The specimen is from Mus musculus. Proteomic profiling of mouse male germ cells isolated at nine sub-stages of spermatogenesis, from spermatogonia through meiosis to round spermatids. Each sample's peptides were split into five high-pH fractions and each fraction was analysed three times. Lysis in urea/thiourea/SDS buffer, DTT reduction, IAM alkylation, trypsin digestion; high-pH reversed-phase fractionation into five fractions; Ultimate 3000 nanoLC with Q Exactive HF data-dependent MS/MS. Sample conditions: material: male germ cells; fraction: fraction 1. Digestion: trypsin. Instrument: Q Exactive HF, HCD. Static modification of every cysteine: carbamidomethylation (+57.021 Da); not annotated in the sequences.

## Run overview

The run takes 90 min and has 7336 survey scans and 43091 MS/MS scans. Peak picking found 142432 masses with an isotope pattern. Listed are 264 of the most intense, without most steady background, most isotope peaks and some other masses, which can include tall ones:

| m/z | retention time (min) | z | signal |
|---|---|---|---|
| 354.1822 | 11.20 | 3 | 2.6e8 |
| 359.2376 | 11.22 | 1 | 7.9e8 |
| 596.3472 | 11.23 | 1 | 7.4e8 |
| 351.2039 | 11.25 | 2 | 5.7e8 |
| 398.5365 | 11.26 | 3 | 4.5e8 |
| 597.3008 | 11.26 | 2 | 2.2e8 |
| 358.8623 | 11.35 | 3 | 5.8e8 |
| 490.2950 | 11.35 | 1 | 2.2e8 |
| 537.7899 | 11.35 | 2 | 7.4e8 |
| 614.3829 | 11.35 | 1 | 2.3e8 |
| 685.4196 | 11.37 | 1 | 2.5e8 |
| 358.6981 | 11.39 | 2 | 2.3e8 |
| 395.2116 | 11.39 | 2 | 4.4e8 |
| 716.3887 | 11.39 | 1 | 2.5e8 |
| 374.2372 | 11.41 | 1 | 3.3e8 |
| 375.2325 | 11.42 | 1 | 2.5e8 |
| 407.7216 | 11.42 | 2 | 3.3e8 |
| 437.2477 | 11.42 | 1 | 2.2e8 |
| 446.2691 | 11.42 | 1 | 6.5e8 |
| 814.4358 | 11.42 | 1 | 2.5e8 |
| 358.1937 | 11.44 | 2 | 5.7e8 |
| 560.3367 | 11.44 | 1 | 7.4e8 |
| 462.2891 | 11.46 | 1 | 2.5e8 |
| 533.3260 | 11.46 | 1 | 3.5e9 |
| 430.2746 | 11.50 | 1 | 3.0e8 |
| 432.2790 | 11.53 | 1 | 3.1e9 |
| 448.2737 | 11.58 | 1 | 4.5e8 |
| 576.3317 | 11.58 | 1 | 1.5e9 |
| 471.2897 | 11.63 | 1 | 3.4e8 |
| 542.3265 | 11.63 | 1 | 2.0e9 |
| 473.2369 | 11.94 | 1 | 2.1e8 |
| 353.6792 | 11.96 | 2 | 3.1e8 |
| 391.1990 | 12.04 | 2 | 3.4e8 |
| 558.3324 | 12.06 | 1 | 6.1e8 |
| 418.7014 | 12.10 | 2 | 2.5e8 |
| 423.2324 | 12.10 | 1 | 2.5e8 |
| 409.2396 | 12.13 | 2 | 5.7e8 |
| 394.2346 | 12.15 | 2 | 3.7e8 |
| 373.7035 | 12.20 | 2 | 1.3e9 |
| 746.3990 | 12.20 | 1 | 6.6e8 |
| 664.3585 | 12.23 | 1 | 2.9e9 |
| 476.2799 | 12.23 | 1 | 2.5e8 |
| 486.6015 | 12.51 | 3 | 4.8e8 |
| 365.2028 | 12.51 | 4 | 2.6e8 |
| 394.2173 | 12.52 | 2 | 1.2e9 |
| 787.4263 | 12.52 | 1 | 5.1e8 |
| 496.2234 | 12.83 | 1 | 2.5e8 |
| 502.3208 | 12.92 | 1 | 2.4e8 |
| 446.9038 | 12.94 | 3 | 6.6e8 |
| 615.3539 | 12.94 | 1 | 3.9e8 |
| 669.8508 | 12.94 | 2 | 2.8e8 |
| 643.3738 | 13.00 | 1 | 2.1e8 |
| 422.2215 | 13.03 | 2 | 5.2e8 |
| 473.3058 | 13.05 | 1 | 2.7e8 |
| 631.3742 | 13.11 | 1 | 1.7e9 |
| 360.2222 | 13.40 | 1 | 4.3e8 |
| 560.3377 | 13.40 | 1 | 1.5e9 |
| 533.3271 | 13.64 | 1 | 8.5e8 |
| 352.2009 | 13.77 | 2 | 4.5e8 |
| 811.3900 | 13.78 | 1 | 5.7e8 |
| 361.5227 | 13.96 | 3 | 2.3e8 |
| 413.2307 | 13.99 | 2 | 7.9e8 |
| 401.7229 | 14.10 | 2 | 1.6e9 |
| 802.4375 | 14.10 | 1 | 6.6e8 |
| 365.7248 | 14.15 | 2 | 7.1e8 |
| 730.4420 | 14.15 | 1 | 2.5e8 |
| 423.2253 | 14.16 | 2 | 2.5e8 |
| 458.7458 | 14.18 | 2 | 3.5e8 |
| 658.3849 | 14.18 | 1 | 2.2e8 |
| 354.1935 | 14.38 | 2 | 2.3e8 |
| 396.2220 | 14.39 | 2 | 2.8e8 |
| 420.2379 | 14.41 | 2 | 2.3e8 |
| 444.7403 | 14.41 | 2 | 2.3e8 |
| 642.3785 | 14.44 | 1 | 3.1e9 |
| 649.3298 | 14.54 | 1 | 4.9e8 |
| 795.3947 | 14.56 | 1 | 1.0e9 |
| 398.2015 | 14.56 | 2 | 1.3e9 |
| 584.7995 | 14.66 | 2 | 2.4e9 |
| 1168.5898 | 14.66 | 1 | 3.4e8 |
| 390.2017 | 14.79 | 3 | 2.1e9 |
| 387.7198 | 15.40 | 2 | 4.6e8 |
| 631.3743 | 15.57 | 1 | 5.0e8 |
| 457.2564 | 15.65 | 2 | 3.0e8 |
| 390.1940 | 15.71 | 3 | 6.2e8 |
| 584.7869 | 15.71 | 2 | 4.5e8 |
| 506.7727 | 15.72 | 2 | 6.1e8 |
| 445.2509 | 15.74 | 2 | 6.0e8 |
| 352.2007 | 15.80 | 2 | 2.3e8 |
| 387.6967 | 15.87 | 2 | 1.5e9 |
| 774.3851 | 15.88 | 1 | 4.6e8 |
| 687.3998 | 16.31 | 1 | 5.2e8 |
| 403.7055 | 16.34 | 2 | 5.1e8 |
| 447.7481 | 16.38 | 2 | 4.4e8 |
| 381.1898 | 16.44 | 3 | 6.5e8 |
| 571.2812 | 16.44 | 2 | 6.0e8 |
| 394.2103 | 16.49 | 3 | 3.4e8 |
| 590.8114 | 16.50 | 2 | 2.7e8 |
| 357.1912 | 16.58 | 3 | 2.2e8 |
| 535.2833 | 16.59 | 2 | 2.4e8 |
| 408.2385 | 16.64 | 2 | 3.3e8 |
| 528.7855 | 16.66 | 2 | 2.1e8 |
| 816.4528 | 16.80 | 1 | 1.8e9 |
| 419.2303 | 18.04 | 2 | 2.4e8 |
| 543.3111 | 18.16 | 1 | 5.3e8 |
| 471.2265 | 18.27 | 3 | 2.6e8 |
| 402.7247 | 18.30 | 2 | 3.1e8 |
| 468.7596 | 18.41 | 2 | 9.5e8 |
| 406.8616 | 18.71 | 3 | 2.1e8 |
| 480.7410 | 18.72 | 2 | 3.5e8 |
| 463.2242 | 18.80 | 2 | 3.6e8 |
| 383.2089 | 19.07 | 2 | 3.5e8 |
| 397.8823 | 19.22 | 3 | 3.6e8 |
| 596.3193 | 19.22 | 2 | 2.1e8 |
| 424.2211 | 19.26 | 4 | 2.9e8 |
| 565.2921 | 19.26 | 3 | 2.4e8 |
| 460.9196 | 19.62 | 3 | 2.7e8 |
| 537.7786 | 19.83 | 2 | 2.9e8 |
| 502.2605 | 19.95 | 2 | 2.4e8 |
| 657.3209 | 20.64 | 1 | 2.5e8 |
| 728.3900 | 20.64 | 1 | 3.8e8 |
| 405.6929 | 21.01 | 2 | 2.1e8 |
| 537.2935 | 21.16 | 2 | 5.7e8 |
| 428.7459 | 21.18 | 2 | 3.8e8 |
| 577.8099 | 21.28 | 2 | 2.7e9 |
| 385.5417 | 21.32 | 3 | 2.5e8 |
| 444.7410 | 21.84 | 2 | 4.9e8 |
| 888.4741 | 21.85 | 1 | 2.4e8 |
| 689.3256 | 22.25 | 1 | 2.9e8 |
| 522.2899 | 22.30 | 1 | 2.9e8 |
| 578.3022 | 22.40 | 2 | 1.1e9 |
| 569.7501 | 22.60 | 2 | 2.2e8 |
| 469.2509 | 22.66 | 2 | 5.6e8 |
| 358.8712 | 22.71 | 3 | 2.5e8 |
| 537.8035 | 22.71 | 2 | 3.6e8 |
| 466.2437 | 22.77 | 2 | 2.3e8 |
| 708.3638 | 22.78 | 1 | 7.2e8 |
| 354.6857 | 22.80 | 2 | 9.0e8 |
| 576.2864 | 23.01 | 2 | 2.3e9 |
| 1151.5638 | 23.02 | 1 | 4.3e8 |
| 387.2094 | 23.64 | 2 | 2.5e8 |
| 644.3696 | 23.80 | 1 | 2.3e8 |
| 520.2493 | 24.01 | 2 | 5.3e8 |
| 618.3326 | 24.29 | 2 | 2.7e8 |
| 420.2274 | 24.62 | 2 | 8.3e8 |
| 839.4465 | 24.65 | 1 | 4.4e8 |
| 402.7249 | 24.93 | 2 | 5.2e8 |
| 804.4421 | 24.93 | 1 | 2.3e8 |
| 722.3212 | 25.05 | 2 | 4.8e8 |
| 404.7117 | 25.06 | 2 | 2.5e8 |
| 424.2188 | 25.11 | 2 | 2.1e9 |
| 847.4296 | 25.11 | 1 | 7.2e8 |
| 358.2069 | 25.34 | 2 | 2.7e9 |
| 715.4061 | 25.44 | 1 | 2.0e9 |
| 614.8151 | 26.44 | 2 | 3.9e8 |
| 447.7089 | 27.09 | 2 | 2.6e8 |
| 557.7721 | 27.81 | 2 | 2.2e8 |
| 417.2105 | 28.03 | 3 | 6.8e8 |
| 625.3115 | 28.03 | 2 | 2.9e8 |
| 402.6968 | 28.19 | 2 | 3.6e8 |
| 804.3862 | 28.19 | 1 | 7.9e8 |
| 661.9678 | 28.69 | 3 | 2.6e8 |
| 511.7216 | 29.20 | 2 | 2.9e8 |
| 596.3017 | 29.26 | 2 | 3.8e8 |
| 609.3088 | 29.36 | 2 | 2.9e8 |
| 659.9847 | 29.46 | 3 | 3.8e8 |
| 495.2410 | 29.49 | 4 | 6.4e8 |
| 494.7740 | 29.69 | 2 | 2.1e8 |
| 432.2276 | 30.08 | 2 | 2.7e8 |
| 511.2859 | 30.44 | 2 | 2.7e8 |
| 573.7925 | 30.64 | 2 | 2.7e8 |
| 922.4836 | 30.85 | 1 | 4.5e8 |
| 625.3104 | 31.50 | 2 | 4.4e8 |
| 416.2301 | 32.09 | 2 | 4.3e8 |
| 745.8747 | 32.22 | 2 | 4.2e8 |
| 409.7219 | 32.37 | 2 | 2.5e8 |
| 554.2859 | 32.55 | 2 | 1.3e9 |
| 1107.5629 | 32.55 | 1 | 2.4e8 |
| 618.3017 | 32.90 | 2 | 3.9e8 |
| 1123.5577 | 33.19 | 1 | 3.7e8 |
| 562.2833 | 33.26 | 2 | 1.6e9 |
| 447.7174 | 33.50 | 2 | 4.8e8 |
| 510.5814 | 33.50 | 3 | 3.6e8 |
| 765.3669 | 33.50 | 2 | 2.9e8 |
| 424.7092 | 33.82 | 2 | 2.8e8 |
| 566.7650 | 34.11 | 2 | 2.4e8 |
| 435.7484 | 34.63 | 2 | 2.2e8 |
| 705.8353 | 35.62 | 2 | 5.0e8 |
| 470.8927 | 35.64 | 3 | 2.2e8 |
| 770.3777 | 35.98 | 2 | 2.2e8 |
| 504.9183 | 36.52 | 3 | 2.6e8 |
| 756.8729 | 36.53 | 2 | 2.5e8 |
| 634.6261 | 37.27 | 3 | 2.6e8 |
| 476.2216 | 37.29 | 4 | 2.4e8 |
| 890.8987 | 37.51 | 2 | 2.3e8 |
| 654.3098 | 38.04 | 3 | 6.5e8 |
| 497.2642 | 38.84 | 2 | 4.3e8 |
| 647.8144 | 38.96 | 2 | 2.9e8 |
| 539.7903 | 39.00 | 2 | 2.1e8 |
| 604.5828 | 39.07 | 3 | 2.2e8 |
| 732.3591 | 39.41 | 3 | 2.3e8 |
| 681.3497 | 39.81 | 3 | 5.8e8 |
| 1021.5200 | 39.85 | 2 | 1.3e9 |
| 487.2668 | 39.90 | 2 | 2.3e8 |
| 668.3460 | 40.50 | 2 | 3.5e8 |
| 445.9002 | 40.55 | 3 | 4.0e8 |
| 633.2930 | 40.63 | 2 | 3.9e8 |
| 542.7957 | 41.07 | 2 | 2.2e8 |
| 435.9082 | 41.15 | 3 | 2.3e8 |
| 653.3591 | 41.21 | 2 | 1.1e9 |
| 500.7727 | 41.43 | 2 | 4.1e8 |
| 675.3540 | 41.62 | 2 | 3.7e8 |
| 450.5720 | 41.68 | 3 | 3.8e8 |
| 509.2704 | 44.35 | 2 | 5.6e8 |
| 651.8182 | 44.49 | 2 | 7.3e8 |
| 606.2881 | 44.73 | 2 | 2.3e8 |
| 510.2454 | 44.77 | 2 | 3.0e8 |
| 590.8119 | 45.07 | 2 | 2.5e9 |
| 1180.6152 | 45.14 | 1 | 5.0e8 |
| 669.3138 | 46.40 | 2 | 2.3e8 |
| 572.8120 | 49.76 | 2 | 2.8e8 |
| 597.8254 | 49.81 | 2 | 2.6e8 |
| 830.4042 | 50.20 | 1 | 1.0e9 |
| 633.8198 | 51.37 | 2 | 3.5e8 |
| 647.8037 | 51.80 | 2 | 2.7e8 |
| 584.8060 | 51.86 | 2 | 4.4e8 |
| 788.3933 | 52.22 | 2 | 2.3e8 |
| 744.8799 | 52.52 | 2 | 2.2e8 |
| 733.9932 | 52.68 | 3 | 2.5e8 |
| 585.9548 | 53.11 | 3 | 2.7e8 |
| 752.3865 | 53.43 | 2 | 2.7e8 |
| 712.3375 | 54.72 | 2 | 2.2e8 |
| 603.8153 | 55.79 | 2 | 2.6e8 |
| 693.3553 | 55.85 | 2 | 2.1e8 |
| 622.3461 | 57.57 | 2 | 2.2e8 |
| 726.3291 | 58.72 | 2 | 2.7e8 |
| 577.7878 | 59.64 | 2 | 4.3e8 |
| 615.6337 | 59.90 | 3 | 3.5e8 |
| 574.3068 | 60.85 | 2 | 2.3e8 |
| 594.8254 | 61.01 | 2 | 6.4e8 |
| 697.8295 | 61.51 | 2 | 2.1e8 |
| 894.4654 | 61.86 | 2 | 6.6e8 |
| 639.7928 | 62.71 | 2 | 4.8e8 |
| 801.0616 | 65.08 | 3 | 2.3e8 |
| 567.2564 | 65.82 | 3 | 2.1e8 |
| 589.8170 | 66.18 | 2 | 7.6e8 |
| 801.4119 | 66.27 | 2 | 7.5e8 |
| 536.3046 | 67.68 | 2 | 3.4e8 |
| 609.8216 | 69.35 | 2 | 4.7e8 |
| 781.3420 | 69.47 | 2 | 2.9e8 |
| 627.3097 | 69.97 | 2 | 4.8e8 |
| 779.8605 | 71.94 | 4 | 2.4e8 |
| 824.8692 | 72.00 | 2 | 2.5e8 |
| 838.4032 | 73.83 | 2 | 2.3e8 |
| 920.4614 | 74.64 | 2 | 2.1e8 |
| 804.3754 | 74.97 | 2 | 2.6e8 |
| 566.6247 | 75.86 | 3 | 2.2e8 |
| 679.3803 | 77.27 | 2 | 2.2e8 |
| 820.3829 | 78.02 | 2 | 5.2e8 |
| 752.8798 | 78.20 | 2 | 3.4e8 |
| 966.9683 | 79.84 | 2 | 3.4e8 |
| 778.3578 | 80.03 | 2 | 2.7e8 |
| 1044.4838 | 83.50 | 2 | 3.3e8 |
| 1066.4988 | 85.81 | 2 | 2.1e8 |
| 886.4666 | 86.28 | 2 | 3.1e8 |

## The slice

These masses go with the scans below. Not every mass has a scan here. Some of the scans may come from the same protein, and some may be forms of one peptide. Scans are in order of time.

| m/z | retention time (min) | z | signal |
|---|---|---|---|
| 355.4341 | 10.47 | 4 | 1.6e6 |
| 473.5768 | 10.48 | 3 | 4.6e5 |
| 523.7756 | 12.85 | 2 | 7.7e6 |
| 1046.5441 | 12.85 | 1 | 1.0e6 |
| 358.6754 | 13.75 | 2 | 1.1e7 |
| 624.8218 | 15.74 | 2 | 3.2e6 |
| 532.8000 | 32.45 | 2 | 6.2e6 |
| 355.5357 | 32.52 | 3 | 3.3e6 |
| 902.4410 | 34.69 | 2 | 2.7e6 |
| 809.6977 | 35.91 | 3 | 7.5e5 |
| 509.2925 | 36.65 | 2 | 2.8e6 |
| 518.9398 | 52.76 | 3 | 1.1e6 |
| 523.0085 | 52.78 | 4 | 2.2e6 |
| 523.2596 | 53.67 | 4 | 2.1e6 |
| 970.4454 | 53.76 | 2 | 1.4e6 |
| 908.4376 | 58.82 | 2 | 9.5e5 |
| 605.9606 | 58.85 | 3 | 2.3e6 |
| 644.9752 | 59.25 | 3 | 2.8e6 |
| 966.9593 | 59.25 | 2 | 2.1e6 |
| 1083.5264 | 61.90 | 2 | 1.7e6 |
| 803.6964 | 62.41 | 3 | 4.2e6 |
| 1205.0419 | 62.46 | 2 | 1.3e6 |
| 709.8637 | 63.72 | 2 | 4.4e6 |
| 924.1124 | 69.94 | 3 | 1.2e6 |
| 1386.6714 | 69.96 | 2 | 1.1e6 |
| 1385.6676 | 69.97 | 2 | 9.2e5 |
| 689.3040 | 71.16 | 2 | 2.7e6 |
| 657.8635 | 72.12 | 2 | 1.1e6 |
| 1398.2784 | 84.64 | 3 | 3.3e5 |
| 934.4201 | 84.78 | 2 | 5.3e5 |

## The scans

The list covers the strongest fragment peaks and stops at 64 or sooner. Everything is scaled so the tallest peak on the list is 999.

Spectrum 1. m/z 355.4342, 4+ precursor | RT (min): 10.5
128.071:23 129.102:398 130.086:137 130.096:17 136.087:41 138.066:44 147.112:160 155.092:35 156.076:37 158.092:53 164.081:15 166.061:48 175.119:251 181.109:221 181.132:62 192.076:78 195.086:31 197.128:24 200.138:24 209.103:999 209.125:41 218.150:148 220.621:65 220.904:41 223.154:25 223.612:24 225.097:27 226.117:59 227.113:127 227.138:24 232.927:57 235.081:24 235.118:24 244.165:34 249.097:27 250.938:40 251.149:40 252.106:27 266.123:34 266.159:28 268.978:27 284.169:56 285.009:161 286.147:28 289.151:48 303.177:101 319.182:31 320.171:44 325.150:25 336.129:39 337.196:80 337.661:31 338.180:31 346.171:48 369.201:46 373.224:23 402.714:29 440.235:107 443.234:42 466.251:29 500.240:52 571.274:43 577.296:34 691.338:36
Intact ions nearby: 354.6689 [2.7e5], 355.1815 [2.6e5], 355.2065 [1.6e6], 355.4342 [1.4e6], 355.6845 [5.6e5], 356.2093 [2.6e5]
Assignments:
175.12 → y1
303.18 → y2
440.24 → y3
220.62 → y3(2+)
577.30 → y4
289.15 → y4(2+)
691.34 → y5
346.17 → y5(2+)
402.71 → y6(2+)
158.09 → y1-NH3
337.66 → y5-NH3(2+)
226.12 → b2-NH3
Putative peptide: KNEDKLNHHQR (almost certain)
Protein: DNA polymerase beta (Polb, Q8K409)

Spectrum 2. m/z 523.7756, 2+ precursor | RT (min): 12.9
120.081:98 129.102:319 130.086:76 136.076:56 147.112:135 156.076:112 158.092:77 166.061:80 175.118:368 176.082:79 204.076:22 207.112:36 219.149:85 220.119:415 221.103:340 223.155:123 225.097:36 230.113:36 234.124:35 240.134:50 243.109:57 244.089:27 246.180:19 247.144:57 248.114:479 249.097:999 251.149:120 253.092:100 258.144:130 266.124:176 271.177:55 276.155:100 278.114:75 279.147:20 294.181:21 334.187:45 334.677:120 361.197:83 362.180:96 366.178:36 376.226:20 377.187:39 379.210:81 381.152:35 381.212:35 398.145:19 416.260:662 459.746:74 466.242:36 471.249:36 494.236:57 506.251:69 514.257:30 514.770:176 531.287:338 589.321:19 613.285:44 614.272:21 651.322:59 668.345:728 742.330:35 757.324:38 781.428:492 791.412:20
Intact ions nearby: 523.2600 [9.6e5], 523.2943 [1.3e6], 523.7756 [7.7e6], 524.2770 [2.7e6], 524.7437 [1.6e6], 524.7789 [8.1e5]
Assignments:
175.12 → y1
416.26 → y4
531.29 → y5
668.35 → y6
334.68 → y6(2+)
781.43 → y7
459.75 → y8(2+)
266.12 → b2
379.21 → b3
158.09 → y1-NH3
271.18 → y2-NH3
514.26 → y5-NH3
651.32 → y6-NH3
248.11 → b2-H2O
249.10 → b2-NH3
361.20 → b3-H2O
362.18 → b3-NH3
613.29 → b5-H2O
614.27 → b5-NH3
742.33 → b7-NH3
514.77 → precursor-H2O(2+)
223.16 → int(HI-CO)
225.10 → int(HD-CO)
251.15 → int(HI)
253.09 → int(HD)
366.18 → int(IHD)
381.15 → int(HDGA)
Putative peptide: QHIHDGALR (almost certain)
Protein: Mannosyl-oligosaccharide glucosidase (Mogs, Q80UM7)

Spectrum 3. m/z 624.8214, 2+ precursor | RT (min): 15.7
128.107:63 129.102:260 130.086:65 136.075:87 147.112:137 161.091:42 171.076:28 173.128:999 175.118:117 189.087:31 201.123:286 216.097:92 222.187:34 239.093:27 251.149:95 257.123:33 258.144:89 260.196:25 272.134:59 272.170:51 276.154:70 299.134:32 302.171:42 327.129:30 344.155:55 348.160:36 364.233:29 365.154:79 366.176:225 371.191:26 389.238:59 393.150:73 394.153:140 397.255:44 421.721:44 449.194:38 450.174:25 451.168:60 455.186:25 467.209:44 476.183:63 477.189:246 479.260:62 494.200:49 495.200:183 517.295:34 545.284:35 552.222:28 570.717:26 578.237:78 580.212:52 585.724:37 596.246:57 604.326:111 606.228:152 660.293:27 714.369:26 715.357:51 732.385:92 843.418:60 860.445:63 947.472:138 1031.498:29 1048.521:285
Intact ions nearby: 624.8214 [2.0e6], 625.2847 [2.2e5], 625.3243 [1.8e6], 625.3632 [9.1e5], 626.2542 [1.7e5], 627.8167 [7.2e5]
Assignments:
147.11 → y1
276.15 → y2
389.24 → y3
517.30 → y4
604.33 → y5
732.39 → y6
860.45 → y7
947.47 → y8
1048.52 → y9
201.12 → b2
302.17 → b3
129.10 → y1-H2O
130.09 → y1-NH3
258.14 → y2-H2O
714.37 → y6-H2O
715.36 → y6-NH3
843.42 → y7-NH3
421.72 → y7-H2O(2+)
1031.50 → y9-NH3
371.19 → b4-H2O
173.13 → a2
161.09 → int(TS-CO)
171.08 → int(TS-H2O)
189.09 → int(TS)
216.10 → int(SQ)
257.12 → int(QQ)
344.16 → int(SQQ)
Putative peptide: TVTSQQSQIEK (almost certain)
Protein: Testis-expressed protein 9 (Tex9, Q9D845)

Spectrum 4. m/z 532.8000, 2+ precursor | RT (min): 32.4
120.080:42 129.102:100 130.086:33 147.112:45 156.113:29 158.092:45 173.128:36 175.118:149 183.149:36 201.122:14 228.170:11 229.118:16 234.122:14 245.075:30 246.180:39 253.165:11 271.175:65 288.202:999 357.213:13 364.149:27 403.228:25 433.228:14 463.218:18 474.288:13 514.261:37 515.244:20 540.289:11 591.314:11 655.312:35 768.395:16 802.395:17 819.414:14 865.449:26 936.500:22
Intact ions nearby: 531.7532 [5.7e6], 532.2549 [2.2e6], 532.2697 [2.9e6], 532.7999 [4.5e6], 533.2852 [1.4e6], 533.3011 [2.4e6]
Assignments:
147.11 → y1
246.18 → y2
474.29 → y4
936.50 → y8
591.31 → b5
819.41 → b7
129.10 → y1-H2O
130.09 → y1-NH3
228.17 → y2-H2O
357.21 → y3-H2O
802.40 → b7-NH3
120.08 → immonium F
Putative peptide: KSEFVVEVK (highly likely)
Protein: Cell surface glycoprotein MUC18 (Mcam, Q8R2Y2)

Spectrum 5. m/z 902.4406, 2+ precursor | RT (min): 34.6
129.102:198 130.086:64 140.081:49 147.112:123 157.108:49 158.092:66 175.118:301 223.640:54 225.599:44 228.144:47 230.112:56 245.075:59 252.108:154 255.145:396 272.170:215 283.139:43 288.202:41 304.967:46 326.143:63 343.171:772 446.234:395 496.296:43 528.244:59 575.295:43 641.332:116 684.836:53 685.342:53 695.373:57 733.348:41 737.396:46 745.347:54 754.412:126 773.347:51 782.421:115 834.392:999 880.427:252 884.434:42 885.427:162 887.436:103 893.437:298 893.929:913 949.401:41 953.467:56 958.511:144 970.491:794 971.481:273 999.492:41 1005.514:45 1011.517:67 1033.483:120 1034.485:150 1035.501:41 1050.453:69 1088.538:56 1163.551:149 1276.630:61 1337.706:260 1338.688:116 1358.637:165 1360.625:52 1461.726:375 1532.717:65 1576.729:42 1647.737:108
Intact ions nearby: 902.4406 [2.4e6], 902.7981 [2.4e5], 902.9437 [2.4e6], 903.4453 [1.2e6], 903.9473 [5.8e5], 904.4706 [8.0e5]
Assignments:
175.12 → y1
272.17 → y2
446.23 → y4
733.35 → y7
834.39 → y8
1050.45 → y10
1163.55 → y11
1276.63 → y12
1461.73 → y14
1576.73 → y15
228.14 → b2
343.17 → b3
528.24 → b5
641.33 → b6
754.41 → b7
970.49 → b9
1358.64 → b13
1532.72 → b15
157.11 → y1-H2O
158.09 → y1-NH3
255.15 → y2-NH3
326.14 → b3-NH3
737.40 → b7-NH3
953.47 → b9-NH3
893.44 → precursor-H2O(2+)
893.93 → precursor-NH3(2+)
Putative peptide: RADANLLTDTGTESSPR (almost certain)
Protein: Exosome complex component RRP46 (Exosc5, Q9CRA8)

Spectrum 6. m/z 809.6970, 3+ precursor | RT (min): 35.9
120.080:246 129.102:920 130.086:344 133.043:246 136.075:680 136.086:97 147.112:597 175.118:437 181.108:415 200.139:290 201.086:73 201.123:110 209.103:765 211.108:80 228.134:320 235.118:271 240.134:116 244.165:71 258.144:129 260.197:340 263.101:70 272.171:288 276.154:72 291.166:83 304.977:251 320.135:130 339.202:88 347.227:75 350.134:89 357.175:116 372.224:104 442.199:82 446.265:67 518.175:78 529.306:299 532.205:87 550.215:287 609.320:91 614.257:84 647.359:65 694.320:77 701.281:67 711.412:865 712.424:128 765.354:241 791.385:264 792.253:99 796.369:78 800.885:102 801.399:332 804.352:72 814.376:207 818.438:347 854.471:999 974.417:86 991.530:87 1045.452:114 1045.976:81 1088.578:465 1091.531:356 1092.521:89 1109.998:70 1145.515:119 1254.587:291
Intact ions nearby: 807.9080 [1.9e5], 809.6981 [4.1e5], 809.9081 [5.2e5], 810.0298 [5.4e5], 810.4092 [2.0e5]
Assignments:
147.11 → y1
276.15 → y2
818.44 → y6
1091.53 → y9
1254.59 → y10
1110.00 → y18(2+)
1145.52 → y19(2+)
209.10 → b2
614.26 → b5
701.28 → b6
814.38 → b7
974.42 → b8
1045.45 → b9
129.10 → y1-H2O
130.09 → y1-NH3
258.14 → y2-H2O
801.40 → y6-NH3
320.14 → b3-H2O
796.37 → b7-H2O
181.11 → a2
120.08 → immonium F
133.04 → immonium C(cam)
136.08 → immonium Y
Putative peptide: HAEFESLCAQYSADKREEEK (almost certain)
Protein: Lipopolysaccharide-responsive and beige-like anchor protein (Lrba, Q9ESE1)

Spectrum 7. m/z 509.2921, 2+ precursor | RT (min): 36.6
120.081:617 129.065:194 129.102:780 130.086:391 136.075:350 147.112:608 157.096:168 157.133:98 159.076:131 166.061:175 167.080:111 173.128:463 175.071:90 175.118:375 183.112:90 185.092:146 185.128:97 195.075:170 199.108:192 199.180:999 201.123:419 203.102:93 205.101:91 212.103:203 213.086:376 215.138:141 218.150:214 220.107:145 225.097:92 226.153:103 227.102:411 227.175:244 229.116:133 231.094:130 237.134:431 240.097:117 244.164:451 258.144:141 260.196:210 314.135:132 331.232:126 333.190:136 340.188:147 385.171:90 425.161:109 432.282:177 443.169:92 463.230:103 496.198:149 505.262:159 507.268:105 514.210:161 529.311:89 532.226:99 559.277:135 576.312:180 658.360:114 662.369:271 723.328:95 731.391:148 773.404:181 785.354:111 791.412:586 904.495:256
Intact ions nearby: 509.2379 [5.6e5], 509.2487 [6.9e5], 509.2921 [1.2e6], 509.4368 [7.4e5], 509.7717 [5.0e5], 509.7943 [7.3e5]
Assignments:
147.11 → y1
260.20 → y2
331.23 → y3
432.28 → y4
662.37 → y6
791.41 → y7
904.50 → y8
227.18 → b2
129.10 → y1-H2O
130.09 → y1-NH3
773.40 → y7-H2O
199.18 → a2
Putative peptide: LLETETALK (almost certain)
Protein: Rho GTPase-activating protein 29 (Arhgap29, Q8CGF1)

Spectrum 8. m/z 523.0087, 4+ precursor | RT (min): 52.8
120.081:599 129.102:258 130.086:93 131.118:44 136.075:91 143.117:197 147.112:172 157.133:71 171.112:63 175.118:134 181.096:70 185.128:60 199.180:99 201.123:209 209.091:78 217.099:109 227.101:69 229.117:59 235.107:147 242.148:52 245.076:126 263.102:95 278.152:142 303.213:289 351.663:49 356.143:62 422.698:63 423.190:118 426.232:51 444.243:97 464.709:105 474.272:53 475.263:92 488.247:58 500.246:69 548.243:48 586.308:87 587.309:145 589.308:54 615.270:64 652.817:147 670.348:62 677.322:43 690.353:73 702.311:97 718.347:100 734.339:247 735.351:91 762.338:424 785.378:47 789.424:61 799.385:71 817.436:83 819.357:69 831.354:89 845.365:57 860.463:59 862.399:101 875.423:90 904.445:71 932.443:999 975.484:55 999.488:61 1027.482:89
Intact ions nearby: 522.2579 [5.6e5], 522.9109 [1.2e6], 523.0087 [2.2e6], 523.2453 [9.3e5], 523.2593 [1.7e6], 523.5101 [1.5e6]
Assignments:
175.12 → y1
303.21 → y2
475.26 → y4
677.32 → y6
734.34 → y7
862.40 → y8
975.48 → y9
488.25 → y9(2+)
444.24 → b4
670.35 → b6
799.39 → b7
845.37 → y8-NH3
422.70 → y8-H2O(2+)
423.19 → y8-NH3(2+)
426.23 → b4-H2O
Putative peptide: SDKLPEEMALLQGSN[Deamidated]GDKR (more likely than not)
Protein: Cell surface glycoprotein MUC18 (Mcam, Q8R2Y2), if the peptide is right

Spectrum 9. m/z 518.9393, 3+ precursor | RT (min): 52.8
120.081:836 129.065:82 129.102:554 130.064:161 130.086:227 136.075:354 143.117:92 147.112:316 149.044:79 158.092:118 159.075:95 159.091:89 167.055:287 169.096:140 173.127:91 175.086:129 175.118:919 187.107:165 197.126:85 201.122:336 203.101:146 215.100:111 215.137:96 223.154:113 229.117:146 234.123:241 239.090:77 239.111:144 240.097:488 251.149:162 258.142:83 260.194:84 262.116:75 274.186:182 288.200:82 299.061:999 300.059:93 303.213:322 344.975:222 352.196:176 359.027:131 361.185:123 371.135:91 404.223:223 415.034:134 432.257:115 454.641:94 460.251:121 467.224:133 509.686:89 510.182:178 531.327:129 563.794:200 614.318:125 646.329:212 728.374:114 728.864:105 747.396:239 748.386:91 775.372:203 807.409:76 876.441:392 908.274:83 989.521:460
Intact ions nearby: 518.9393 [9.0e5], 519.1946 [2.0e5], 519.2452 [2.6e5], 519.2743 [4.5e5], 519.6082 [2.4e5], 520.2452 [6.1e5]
Assignments:
175.12 → y1
303.21 → y2
432.26 → y3
531.33 → y4
747.40 → y6
876.44 → y7
989.52 → y8
563.79 → y9(2+)
614.32 → y10(2+)
728.37 → y12(2+)
215.10 → b2
158.09 → y1-NH3
187.11 → a2
352.20 → int(LTH)
467.22 → int(DLTH)
Putative peptide: VDLTHLESEVEKR (almost certain)
Protein: Cyclin-L2 (Ccnl2, Q9JJA7)

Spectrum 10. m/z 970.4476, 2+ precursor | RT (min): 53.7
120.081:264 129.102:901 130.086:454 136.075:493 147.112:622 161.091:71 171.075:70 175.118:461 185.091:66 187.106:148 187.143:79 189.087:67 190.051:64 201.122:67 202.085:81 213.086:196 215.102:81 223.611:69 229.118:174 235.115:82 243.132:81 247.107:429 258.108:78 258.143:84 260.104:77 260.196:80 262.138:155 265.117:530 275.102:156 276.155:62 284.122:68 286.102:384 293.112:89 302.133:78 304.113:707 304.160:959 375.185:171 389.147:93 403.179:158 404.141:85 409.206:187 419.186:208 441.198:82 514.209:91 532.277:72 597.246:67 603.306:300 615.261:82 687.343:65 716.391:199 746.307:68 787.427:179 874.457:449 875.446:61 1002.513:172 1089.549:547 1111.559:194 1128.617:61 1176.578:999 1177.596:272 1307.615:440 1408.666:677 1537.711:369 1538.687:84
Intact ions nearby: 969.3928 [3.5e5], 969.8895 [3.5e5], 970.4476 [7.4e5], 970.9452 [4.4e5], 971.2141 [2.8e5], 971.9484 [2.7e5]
Assignments:
175.12 → y1
304.16 → y2
419.19 → y3
603.31 → y5
716.39 → y6
787.43 → y7
874.46 → y8
1002.51 → y9
1089.55 → y10
1176.58 → y11
1307.62 → y12
1408.67 → y13
1537.71 → y14
189.09 → b2
304.11 → b3
403.18 → b4
171.08 → b2-H2O
286.10 → b3-H2O
514.21 → b5-H2O
615.26 → b6-H2O
746.31 → b7-H2O
161.09 → a2
375.19 → a4
187.11 → int(DV-CO)
201.12 → int(VE-CO)
215.10 → int(DV)
229.12 → int(VE)
284.12 → int(SDV-H2O)
302.13 → int(SDV)
Putative peptide: TSDVETMSSQSALALDER (almost certain)
Protein: Microtubule-associated protein 1B (Map1b, P14873)

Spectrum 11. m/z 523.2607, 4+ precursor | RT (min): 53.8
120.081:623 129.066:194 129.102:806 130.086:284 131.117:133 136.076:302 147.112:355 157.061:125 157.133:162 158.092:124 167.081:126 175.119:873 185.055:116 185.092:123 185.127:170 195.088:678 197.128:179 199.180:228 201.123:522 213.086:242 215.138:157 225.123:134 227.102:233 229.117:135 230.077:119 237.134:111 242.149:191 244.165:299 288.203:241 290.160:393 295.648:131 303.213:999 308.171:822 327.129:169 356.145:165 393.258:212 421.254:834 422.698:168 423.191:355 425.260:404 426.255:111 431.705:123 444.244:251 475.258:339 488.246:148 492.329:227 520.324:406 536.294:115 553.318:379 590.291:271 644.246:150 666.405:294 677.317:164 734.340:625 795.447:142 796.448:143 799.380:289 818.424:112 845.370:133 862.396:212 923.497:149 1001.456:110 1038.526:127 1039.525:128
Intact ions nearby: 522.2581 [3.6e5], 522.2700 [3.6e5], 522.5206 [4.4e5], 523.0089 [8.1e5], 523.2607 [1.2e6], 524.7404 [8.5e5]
Assignments:
175.12 → y1
303.21 → y2
475.26 → y4
590.29 → y5
295.65 → y5(2+)
677.32 → y6
734.34 → y7
862.40 → y8
431.71 → y8(2+)
488.25 → y9(2+)
444.24 → b4
799.38 → b7
1001.46 → b9
158.09 → y1-NH3
845.37 → y8-NH3
422.70 → y8-H2O(2+)
423.19 → y8-NH3(2+)
185.06 → b2-H2O
356.15 → int(PEE)
Putative peptide: SDKLPEEMALLQGSN[Deamidated]GDKR at M+1 (more likely than not)
Protein: Cell surface glycoprotein MUC18 (Mcam, Q8R2Y2), if the peptide is right

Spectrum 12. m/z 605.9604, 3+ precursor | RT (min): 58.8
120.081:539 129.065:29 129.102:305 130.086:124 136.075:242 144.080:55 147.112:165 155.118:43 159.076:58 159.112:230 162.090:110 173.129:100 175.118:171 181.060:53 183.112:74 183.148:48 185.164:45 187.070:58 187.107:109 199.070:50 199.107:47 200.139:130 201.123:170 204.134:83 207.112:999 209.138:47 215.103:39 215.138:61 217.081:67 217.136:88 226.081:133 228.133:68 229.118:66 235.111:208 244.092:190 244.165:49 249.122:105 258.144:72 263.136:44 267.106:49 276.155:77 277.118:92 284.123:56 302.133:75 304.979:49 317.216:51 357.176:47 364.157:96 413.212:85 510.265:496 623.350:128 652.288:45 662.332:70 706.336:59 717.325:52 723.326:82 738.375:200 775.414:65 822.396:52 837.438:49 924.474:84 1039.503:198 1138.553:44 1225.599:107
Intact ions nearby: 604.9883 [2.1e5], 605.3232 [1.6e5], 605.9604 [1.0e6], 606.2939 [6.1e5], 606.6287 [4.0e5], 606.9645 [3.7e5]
Assignments:
147.11 → y1
276.16 → y2
413.21 → y3
207.11 → y3(2+)
510.27 → y4
623.35 → y5
738.38 → y6
837.44 → y7
924.47 → y8
1039.50 → y9
1138.55 → y10
1225.60 → y11
235.11 → b2
129.10 → y1-H2O
130.09 → y1-NH3
258.14 → y2-H2O
159.11 → int(SV-CO)
173.13 → int(IS-CO)
183.11 → int(IS-H2O)
187.11 → int(SV)
200.14 → int(NI-CO)
201.12 → int(IS)
215.10 → int(VD)
226.08 → int(EN-H2O)
228.13 → int(NI)
229.12 → int(DL)
244.09 → int(EN)
249.12 → int(FE-CO)
267.11 → int(HE)
277.12 → int(FE)
284.12 → int(SVD-H2O)
302.13 → int(SVD)
357.18 → int(ENI)
364.16 → int(PHE)
120.08 → immonium F
Putative peptide: SFENISVDSVDLPHEK (almost certain)
Protein: Rho GTPase-activating protein 29 (Arhgap29, Q8CGF1)

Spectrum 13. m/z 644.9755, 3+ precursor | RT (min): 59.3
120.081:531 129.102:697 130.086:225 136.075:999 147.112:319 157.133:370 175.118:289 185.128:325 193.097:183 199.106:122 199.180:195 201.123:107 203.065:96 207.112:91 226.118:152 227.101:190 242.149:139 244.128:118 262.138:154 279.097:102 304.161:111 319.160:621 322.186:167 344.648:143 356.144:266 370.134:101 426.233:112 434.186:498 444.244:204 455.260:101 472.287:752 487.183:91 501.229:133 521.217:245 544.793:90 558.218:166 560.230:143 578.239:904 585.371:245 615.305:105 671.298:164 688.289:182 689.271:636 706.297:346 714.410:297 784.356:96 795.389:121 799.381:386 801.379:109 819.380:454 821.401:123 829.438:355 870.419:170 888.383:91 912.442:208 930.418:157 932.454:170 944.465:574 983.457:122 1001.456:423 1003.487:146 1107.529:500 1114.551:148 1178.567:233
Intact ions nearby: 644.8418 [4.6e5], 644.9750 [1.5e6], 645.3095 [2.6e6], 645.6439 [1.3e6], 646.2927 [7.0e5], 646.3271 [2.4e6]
Assignments:
147.11 → y1
262.14 → y2
319.16 → y3
434.19 → y4
521.22 → y5
578.24 → y6
706.30 → y7
819.38 → y8
932.45 → y9
203.07 → b2
444.24 → b4
799.38 → b7
930.42 → b8
1001.46 → b9
501.23 → b9(2+)
129.10 → y1-H2O
130.09 → y1-NH3
244.13 → y2-H2O
560.23 → y6-H2O
688.29 → y7-H2O
689.27 → y7-NH3
344.65 → y7-H2O(2+)
426.23 → b4-H2O
157.13 → int(AL-CO)
185.13 → int(AL)
199.11 → int(PE-CO)
227.10 → int(PE)
242.15 → int(LQ)
356.14 → int(PEE)
487.18 → int(PEEM)
558.22 → int(PEEMA)
Putative peptide: SDKLPEEMALLQGSN[Deamidated]GDK (almost certain)
Protein: Cell surface glycoprotein MUC18 (Mcam, Q8R2Y2)

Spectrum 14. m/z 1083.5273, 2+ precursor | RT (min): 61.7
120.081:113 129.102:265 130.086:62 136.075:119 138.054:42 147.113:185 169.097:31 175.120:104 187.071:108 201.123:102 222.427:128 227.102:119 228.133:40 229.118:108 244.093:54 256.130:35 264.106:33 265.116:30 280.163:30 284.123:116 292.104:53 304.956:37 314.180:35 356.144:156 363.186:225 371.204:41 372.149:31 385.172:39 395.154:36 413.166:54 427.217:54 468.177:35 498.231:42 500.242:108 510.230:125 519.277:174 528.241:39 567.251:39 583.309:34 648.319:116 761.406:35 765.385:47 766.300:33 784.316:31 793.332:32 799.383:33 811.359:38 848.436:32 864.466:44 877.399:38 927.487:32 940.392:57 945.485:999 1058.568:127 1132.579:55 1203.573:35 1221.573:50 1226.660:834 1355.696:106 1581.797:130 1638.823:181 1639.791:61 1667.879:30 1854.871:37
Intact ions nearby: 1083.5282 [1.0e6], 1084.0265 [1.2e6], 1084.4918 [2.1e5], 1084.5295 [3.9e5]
Assignments:
147.11 → y1
363.19 → y3
519.28 → y5
648.32 → y6
761.41 → y7
848.44 → y8
945.49 → y9
1058.57 → y10
1226.66 → y12
1355.70 → y13
1581.80 → y15
1638.82 → y16
228.13 → b3
528.24 → b7
811.36 → b10
940.39 → b11
1221.57 → b14
130.09 → y1-NH3
927.49 → y9-H2O
510.23 → b7-H2O
567.25 → b8-H2O
1203.57 → b14-H2O
129.10 → a2
500.24 → a7
169.10 → int(PA)
187.07 → int(GE)
201.12 → int(SL)
227.10 → int(PE)
244.09 → int(GGE)
284.12 → int(EGP)
356.14 → int(PEE)
413.17 → int(EGPE)
427.22 → int(PSLE)
583.31 → int(PSLEGV)
Putative peptide: GVAGGGEGPEEPALPSLEGVSEK (almost certain)
Protein: E3 ubiquitin-protein ligase RING1 (Ring1, O35730)

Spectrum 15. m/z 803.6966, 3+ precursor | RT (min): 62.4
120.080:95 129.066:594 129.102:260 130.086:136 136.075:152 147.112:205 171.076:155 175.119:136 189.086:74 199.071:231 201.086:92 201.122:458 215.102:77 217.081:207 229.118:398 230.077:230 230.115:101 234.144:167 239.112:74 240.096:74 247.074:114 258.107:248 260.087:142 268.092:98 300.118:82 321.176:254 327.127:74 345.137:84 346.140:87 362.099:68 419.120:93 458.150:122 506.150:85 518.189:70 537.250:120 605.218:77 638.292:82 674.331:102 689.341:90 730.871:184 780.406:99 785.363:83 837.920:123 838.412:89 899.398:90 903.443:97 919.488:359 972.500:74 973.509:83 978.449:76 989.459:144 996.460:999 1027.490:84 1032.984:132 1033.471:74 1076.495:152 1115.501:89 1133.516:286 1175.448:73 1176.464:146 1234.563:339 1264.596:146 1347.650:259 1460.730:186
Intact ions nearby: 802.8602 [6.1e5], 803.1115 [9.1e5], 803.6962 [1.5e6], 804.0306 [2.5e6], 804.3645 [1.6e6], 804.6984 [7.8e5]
Assignments:
147.11 → y1
234.14 → y2
321.18 → y3
537.25 → y5
638.29 → y6
785.36 → y7
899.40 → y8
996.46 → y9
1133.52 → y10
1234.56 → y11
1347.65 → y12
674.33 → y12(2+)
1460.73 → y13
730.87 → y13(2+)
780.41 → y14(2+)
837.92 → y15(2+)
903.44 → y16(2+)
989.46 → y18(2+)
1032.98 → y19(2+)
1076.50 → y20(2+)
129.07 → b2
258.11 → b3
345.14 → b4
129.10 → y1-H2O
130.09 → y1-NH3
978.45 → y9-H2O
1115.50 → y10-H2O
240.10 → b3-H2O
327.13 → b4-H2O
230.12 → a3
171.08 → int(TS-H2O)
189.09 → int(TS)
199.07 → int(ES-H2O)
201.09 → int(AE)
215.10 → int(DV)
217.08 → int(ES)
239.11 → int(TH)
247.07 → int(DM)
260.09 → int(SGD)
346.14 → int(MDV)
362.10 → int(DMD)
419.12 → int(GDMD)
120.08 → immonium F
Putative peptide: GAESSGDMDVLLTHPNFTSESSK (almost certain)
Protein: DNA polymerase beta (Polb, Q8K409)

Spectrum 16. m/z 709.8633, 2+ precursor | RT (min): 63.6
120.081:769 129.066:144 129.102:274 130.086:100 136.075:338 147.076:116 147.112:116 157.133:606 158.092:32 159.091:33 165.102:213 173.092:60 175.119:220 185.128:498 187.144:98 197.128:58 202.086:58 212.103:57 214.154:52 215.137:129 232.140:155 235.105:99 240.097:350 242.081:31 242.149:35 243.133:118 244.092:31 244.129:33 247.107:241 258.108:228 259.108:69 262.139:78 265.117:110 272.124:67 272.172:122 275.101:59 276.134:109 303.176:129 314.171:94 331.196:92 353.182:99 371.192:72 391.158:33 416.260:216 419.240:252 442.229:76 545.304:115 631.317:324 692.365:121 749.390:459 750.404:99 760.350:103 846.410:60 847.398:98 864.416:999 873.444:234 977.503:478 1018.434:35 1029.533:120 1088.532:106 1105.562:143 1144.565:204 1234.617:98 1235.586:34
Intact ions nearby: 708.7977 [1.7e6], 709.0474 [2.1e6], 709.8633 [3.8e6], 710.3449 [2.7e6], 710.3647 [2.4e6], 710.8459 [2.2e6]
Assignments:
175.12 → y1
232.14 → y2
1105.56 → y10
185.13 → b2
314.17 → b3
158.09 → y1-NH3
1088.53 → y10-NH3
157.13 → a2
Putative peptide: ALENKQSSTDIGR (less likely) / QELREVATCVGR at M+1 (less likely)
Protein: Uncharacterized protein C10orf120 homolog (Q8CDT9), if the peptide is right

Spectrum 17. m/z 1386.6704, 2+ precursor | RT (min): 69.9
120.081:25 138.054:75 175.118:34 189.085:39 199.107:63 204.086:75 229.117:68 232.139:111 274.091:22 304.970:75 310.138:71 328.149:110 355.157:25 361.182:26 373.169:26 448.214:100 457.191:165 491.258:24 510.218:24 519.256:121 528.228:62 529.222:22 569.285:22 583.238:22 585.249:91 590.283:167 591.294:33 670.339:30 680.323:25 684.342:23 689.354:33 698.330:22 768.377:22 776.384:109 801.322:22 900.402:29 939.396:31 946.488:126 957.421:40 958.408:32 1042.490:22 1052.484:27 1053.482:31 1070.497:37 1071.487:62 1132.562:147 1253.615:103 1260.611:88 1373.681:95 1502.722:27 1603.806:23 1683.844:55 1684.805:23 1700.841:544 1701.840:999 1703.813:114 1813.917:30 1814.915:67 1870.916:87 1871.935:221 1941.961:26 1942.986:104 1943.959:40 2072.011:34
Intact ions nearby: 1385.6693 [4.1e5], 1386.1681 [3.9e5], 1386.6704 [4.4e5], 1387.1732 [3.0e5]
Assignments:
175.12 → y1
232.14 → y2
361.18 → y3
448.21 → y4
519.26 → y5
590.28 → y6
689.35 → y7
776.38 → y8
946.49 → y10
1132.56 → y12
1260.61 → y13
1373.68 → y14
1502.72 → y15
1603.81 → y16
1700.84 → y17
1813.92 → y18
1870.92 → y19
1941.96 → y20
229.12 → b2
373.17 → b4
900.40 → b9
957.42 → b10
1070.50 → b11
355.16 → b4-H2O
939.40 → b10-H2O
1052.48 → b11-H2O
199.11 → int(PT)
310.14 → int(PTE-H2O)
328.15 → int(PTE)
457.19 → int(PTEE)
528.23 → int(PTEEA)
569.29 → int(PTELQ)
585.25 → int(PTEEAG)
1053.48 → b11-H2O isotope
1701.84 → y17 isotope
1814.92 → y18 isotope
1871.94 → y19 isotope
Putative peptide: VEGSPTEEAGLPTELQGEGLSVAASEGR at M+2 (almost certain)
Protein: a variant or close relative of Lipopolysaccharide-responsive and beige-like anchor protein (Lrba, Q9ESE1)

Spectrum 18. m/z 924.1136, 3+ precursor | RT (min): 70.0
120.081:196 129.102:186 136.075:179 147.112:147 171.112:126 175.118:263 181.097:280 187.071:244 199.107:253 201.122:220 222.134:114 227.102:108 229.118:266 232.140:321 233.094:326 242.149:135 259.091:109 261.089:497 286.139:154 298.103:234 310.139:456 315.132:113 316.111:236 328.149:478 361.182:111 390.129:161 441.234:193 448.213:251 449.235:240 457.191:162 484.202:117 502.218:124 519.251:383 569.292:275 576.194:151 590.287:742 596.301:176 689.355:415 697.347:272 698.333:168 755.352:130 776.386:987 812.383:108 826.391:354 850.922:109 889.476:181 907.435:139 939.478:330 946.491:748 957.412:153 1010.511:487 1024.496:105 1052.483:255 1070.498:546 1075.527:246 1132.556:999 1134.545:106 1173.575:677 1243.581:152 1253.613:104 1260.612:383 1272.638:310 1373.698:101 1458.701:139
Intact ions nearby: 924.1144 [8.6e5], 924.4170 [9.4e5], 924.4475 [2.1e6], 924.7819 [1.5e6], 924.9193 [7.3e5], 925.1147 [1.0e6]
Assignments:
175.12 → y1
232.14 → y2
361.18 → y3
181.10 → y3(2+)
448.21 → y4
519.25 → y5
590.29 → y6
689.36 → y7
776.39 → y8
889.48 → y9
946.49 → y10
1075.53 → y11
1132.56 → y12
1260.61 → y13
1373.70 → y14
850.92 → y17(2+)
229.12 → b2
286.14 → b3
957.41 → b10
1070.50 → b11
1243.58 → y13-NH3
1052.48 → b11-H2O
201.12 → a2
171.11 → int(GL)
187.07 → int(EG)
199.11 → int(PT)
242.15 → int(LQ)
259.09 → int(EE)
310.14 → int(PTE-H2O)
315.13 → int(QGE)
328.15 → int(PTE)
441.23 → int(LPTE)
457.19 → int(PTEE)
569.29 → int(PTELQ)
Putative peptide: VEGSPTEEAGLPTELQGEGLSVAASEGR (almost certain)
Protein: a variant or close relative of Lipopolysaccharide-responsive and beige-like anchor protein (Lrba, Q9ESE1)
Probable co-eluting peptide: MEEGEVYAIETFGSTGK/2 at m/z 924.42, with y1 147.11, b2 261.09, b3 390.13, y5 449.24, b5 576.19, y6 596.30, y7 697.35, y8 826.39, y9 939.48, y10 1010.51, y11 1173.58, y12 1272.64, y14 1458.70

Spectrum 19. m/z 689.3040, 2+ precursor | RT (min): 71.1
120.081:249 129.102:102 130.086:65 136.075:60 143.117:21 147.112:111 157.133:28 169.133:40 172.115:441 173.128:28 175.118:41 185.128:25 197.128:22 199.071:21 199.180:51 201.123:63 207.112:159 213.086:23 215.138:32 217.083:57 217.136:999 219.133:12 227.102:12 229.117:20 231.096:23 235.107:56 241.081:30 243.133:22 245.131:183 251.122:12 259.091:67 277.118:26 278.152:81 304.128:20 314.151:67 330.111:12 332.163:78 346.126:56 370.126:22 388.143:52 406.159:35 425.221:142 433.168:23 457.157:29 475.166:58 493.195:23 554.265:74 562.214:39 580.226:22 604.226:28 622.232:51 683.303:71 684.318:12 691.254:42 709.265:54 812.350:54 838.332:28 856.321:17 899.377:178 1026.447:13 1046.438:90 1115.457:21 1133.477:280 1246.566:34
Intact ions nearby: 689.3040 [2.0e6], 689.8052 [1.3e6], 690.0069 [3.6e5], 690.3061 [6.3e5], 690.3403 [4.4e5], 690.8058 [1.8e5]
Assignments:
147.11 → y1
278.15 → y2
425.22 → y3
554.27 → y4
683.30 → y5
812.35 → y6
899.38 → y7
1046.44 → y8
1133.48 → y9
1246.57 → y10
245.13 → b2
332.16 → b3
129.10 → y1-H2O
130.09 → y1-NH3
1115.46 → y9-H2O
314.15 → b3-H2O
217.14 → a2
173.13 → int(LS-CO)
199.07 → int(SE-H2O)
201.12 → int(LS)
207.11 → int(SF-CO)
217.08 → int(SE)
231.10 → int(EE-CO)
235.11 → int(SF)
241.08 → int(EE-H2O)
259.09 → int(EE)
277.12 → int(EF)
346.13 → int(SEE)
406.16 → int(EEF)
475.17 → int(SEEE)
120.08 → immonium F
Putative peptide: MLSFSEEEFMK (almost certain)
Protein: Testis-expressed protein 9 (Tex9, Q9D845)

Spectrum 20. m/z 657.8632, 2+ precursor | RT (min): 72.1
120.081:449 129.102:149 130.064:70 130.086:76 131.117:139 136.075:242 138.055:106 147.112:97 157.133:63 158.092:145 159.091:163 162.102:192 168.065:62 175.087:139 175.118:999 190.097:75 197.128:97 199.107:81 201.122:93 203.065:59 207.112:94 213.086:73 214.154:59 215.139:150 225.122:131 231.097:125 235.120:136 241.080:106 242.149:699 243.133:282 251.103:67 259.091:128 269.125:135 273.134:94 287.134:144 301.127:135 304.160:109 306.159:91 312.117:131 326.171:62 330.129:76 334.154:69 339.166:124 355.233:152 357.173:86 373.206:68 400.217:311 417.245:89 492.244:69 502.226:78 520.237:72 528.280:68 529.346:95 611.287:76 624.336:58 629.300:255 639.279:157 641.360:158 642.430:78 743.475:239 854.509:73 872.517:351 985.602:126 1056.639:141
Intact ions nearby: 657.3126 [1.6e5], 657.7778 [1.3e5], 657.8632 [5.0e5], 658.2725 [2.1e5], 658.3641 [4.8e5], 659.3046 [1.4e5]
Assignments:
175.12 → y1
529.35 → y4
642.43 → y5
743.48 → y6
872.52 → y7
985.60 → y8
1056.64 → y9
259.09 → b2
330.13 → b3
158.09 → y1-NH3
854.51 → y7-H2O
241.08 → b2-H2O
312.12 → b3-H2O
231.10 → a2
355.23 → int(LQI)
Putative peptide: EEALETLQILR (almost certain)
Protein: DNA repair protein RAD51 homolog 3 (Rad51c, Q924H5)

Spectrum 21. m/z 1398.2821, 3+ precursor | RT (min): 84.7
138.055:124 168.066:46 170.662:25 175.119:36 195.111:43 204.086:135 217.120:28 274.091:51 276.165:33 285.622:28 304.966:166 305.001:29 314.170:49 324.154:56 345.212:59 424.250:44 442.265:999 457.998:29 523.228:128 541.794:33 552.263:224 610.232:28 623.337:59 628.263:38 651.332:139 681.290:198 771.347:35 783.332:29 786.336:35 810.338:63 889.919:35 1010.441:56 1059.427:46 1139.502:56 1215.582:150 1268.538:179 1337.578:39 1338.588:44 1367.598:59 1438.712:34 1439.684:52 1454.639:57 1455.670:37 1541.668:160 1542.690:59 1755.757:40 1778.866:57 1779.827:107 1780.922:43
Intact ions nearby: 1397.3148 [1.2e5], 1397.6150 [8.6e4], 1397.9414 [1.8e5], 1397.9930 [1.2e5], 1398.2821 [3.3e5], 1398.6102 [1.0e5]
Assignments:
175.12 → y1
276.17 → y2
523.23 → y4
681.29 → y6
810.34 → y7
1010.44 → y9
1139.50 → y10
1268.54 → y11
1367.60 → y12
1454.64 → y13
1541.67 → y14
771.35 → y14(2+)
1059.43 → b11-H2O
Putative peptide: ETSSDN[Deamidated]GNASLPDAENTPAEFSSLTLSSVEESLEGTSCTR at M+2 (about even) / ETSSDNGNASLPDAENTPAEFSSLTLSSVEESLEGTSCTR at M+3 (less likely) / ETSSDNGN[Deamidated]ASLPDAENTPAEFSSLTLSSVEESLEGTSCTR at M+2 (less likely)
Protein: Lipopolysaccharide-responsive and beige-like anchor protein (Lrba, Q9ESE1)

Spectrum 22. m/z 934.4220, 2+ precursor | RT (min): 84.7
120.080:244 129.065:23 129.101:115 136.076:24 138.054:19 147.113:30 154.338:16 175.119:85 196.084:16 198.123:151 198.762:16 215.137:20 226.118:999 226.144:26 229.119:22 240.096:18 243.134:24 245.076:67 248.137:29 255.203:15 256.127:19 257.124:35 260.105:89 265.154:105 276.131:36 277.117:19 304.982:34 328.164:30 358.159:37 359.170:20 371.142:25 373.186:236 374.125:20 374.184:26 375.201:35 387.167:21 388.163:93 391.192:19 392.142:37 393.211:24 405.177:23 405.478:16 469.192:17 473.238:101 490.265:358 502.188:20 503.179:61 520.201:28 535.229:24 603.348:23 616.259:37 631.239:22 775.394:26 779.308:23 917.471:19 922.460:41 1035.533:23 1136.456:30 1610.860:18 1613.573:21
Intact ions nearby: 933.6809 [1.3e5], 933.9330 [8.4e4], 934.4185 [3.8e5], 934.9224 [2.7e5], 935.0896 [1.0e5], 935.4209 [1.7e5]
Assignments:
265.15 → y2
393.21 → y3
490.27 → y4
603.35 → y5
260.11 → b2
388.16 → b3
535.23 → b4
779.31 → b6
1136.46 → b9
375.20 → y3-H2O
473.24 → y4-NH3
371.14 → b3-NH3
358.16 → int(EDL)
373.19 → int(PQF)
387.17 → int(QFE-H2O)
392.14 → int(FED)
405.18 → int(QFE)
520.20 → int(QFED)
120.08 → immonium F
Putative peptide: MQQFEDLEDEIPQFV (almost certain)
Protein: Rho GTPase-activating protein 29 (Arhgap29, Q8CGF1)

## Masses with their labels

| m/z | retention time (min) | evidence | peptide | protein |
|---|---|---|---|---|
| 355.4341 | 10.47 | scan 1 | KNEDKLNHHQR | Polb |
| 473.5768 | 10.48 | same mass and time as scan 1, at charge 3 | KNEDKLNHHQR | Polb |
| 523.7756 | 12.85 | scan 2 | QHIHDGALR | Mogs |
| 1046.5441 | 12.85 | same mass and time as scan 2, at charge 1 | QHIHDGALR | Mogs |
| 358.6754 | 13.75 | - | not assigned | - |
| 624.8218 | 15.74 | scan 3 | TVTSQQSQIEK | Tex9 |
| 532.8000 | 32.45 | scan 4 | KSEFVVEVK | Mcam |
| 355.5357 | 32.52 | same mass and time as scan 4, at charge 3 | KSEFVVEVK | Mcam |
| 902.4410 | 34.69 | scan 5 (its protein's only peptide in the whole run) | RADANLLTDTGTESSPR | Exosc5 (rests on one peptide) |
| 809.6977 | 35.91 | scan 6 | HAEFESLCAQYSADKREEEK | Lrba |
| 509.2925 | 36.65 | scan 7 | LLETETALK | Arhgap29 |
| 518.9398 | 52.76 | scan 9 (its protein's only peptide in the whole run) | VDLTHLESEVEKR | Ccnl2 (rests on one peptide) |
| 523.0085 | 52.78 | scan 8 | SDKLPEEMALLQGSN[Deamidated]GDKR (uncertain) | Mcam, if the peptide is right |
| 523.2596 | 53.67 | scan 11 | SDKLPEEMALLQGSN[Deamidated]GDKR at M+1 (uncertain) | Mcam, if the peptide is right |
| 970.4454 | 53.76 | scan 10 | TSDVETMSSQSALALDER | Map1b |
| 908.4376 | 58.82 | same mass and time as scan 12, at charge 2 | SFENISVDSVDLPHEK | Arhgap29 |
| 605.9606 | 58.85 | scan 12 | SFENISVDSVDLPHEK | Arhgap29 |
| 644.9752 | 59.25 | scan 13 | SDKLPEEMALLQGSN[Deamidated]GDK | Mcam |
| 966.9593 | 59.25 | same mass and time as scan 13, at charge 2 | SDKLPEEMALLQGSN[Deamidated]GDK | Mcam |
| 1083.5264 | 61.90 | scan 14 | GVAGGGEGPEEPALPSLEGVSEK | Ring1 |
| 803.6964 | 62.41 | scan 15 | GAESSGDMDVLLTHPNFTSESSK | Polb |
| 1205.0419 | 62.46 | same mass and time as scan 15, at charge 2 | GAESSGDMDVLLTHPNFTSESSK | Polb |
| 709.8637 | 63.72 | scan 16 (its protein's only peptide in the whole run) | ALENKQSSTDIGR (only a guess) | Uncharacterized protein C10orf120 homolog (Q8CDT9), if the peptide is right (rests on one peptide) |
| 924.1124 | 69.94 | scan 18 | VEGSPTEEAGLPTELQGEGLSVAASEGR | a variant or close relative of Lrba |
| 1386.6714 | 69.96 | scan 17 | VEGSPTEEAGLPTELQGEGLSVAASEGR at M+2 | a variant or close relative of Lrba |
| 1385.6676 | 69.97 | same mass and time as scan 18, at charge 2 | VEGSPTEEAGLPTELQGEGLSVAASEGR | a variant or close relative of Lrba |
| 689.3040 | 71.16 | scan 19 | MLSFSEEEFMK | Tex9 |
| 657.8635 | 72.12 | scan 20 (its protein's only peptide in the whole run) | EEALETLQILR | Rad51c (rests on one peptide) |
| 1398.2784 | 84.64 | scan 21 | ETSSDN[Deamidated]GNASLPDAENTPAEFSSLTLSSVEESLEGTSCTR at M+2 (uncertain) | Lrba |
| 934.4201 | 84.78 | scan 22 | MQQFEDLEDEIPQFV | Arhgap29 |

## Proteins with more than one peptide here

- Scans 1 and 15: 2 peptides of DNA polymerase beta (Polb, Q8K409). These scans cover residues 127-137 and 184-206 of its 335 residues.
- Scans 3 and 19: 2 peptides of Testis-expressed protein 9 (Tex9, Q9D845). These scans cover residues 238-248 and 370-380 of its 387 residues.
- Scans 4 and 13: 2 peptides of Cell surface glycoprotein MUC18 (Mcam, Q8R2Y2). These scans cover residues 607-633 of its 648 residues. Scans 8 and 11 may belong here too.
- Scans 6, 17, 18 and 21: 3 peptides of Lipopolysaccharide-responsive and beige-like anchor protein (Lrba, Q9ESE1) or of its close relatives.
- Scans 7, 12 and 22: 3 peptides of Rho GTPase-activating protein 29 (Arhgap29, Q8CGF1). These scans cover residues 171-186, 318-326 and 1252-1266 of its 1266 residues.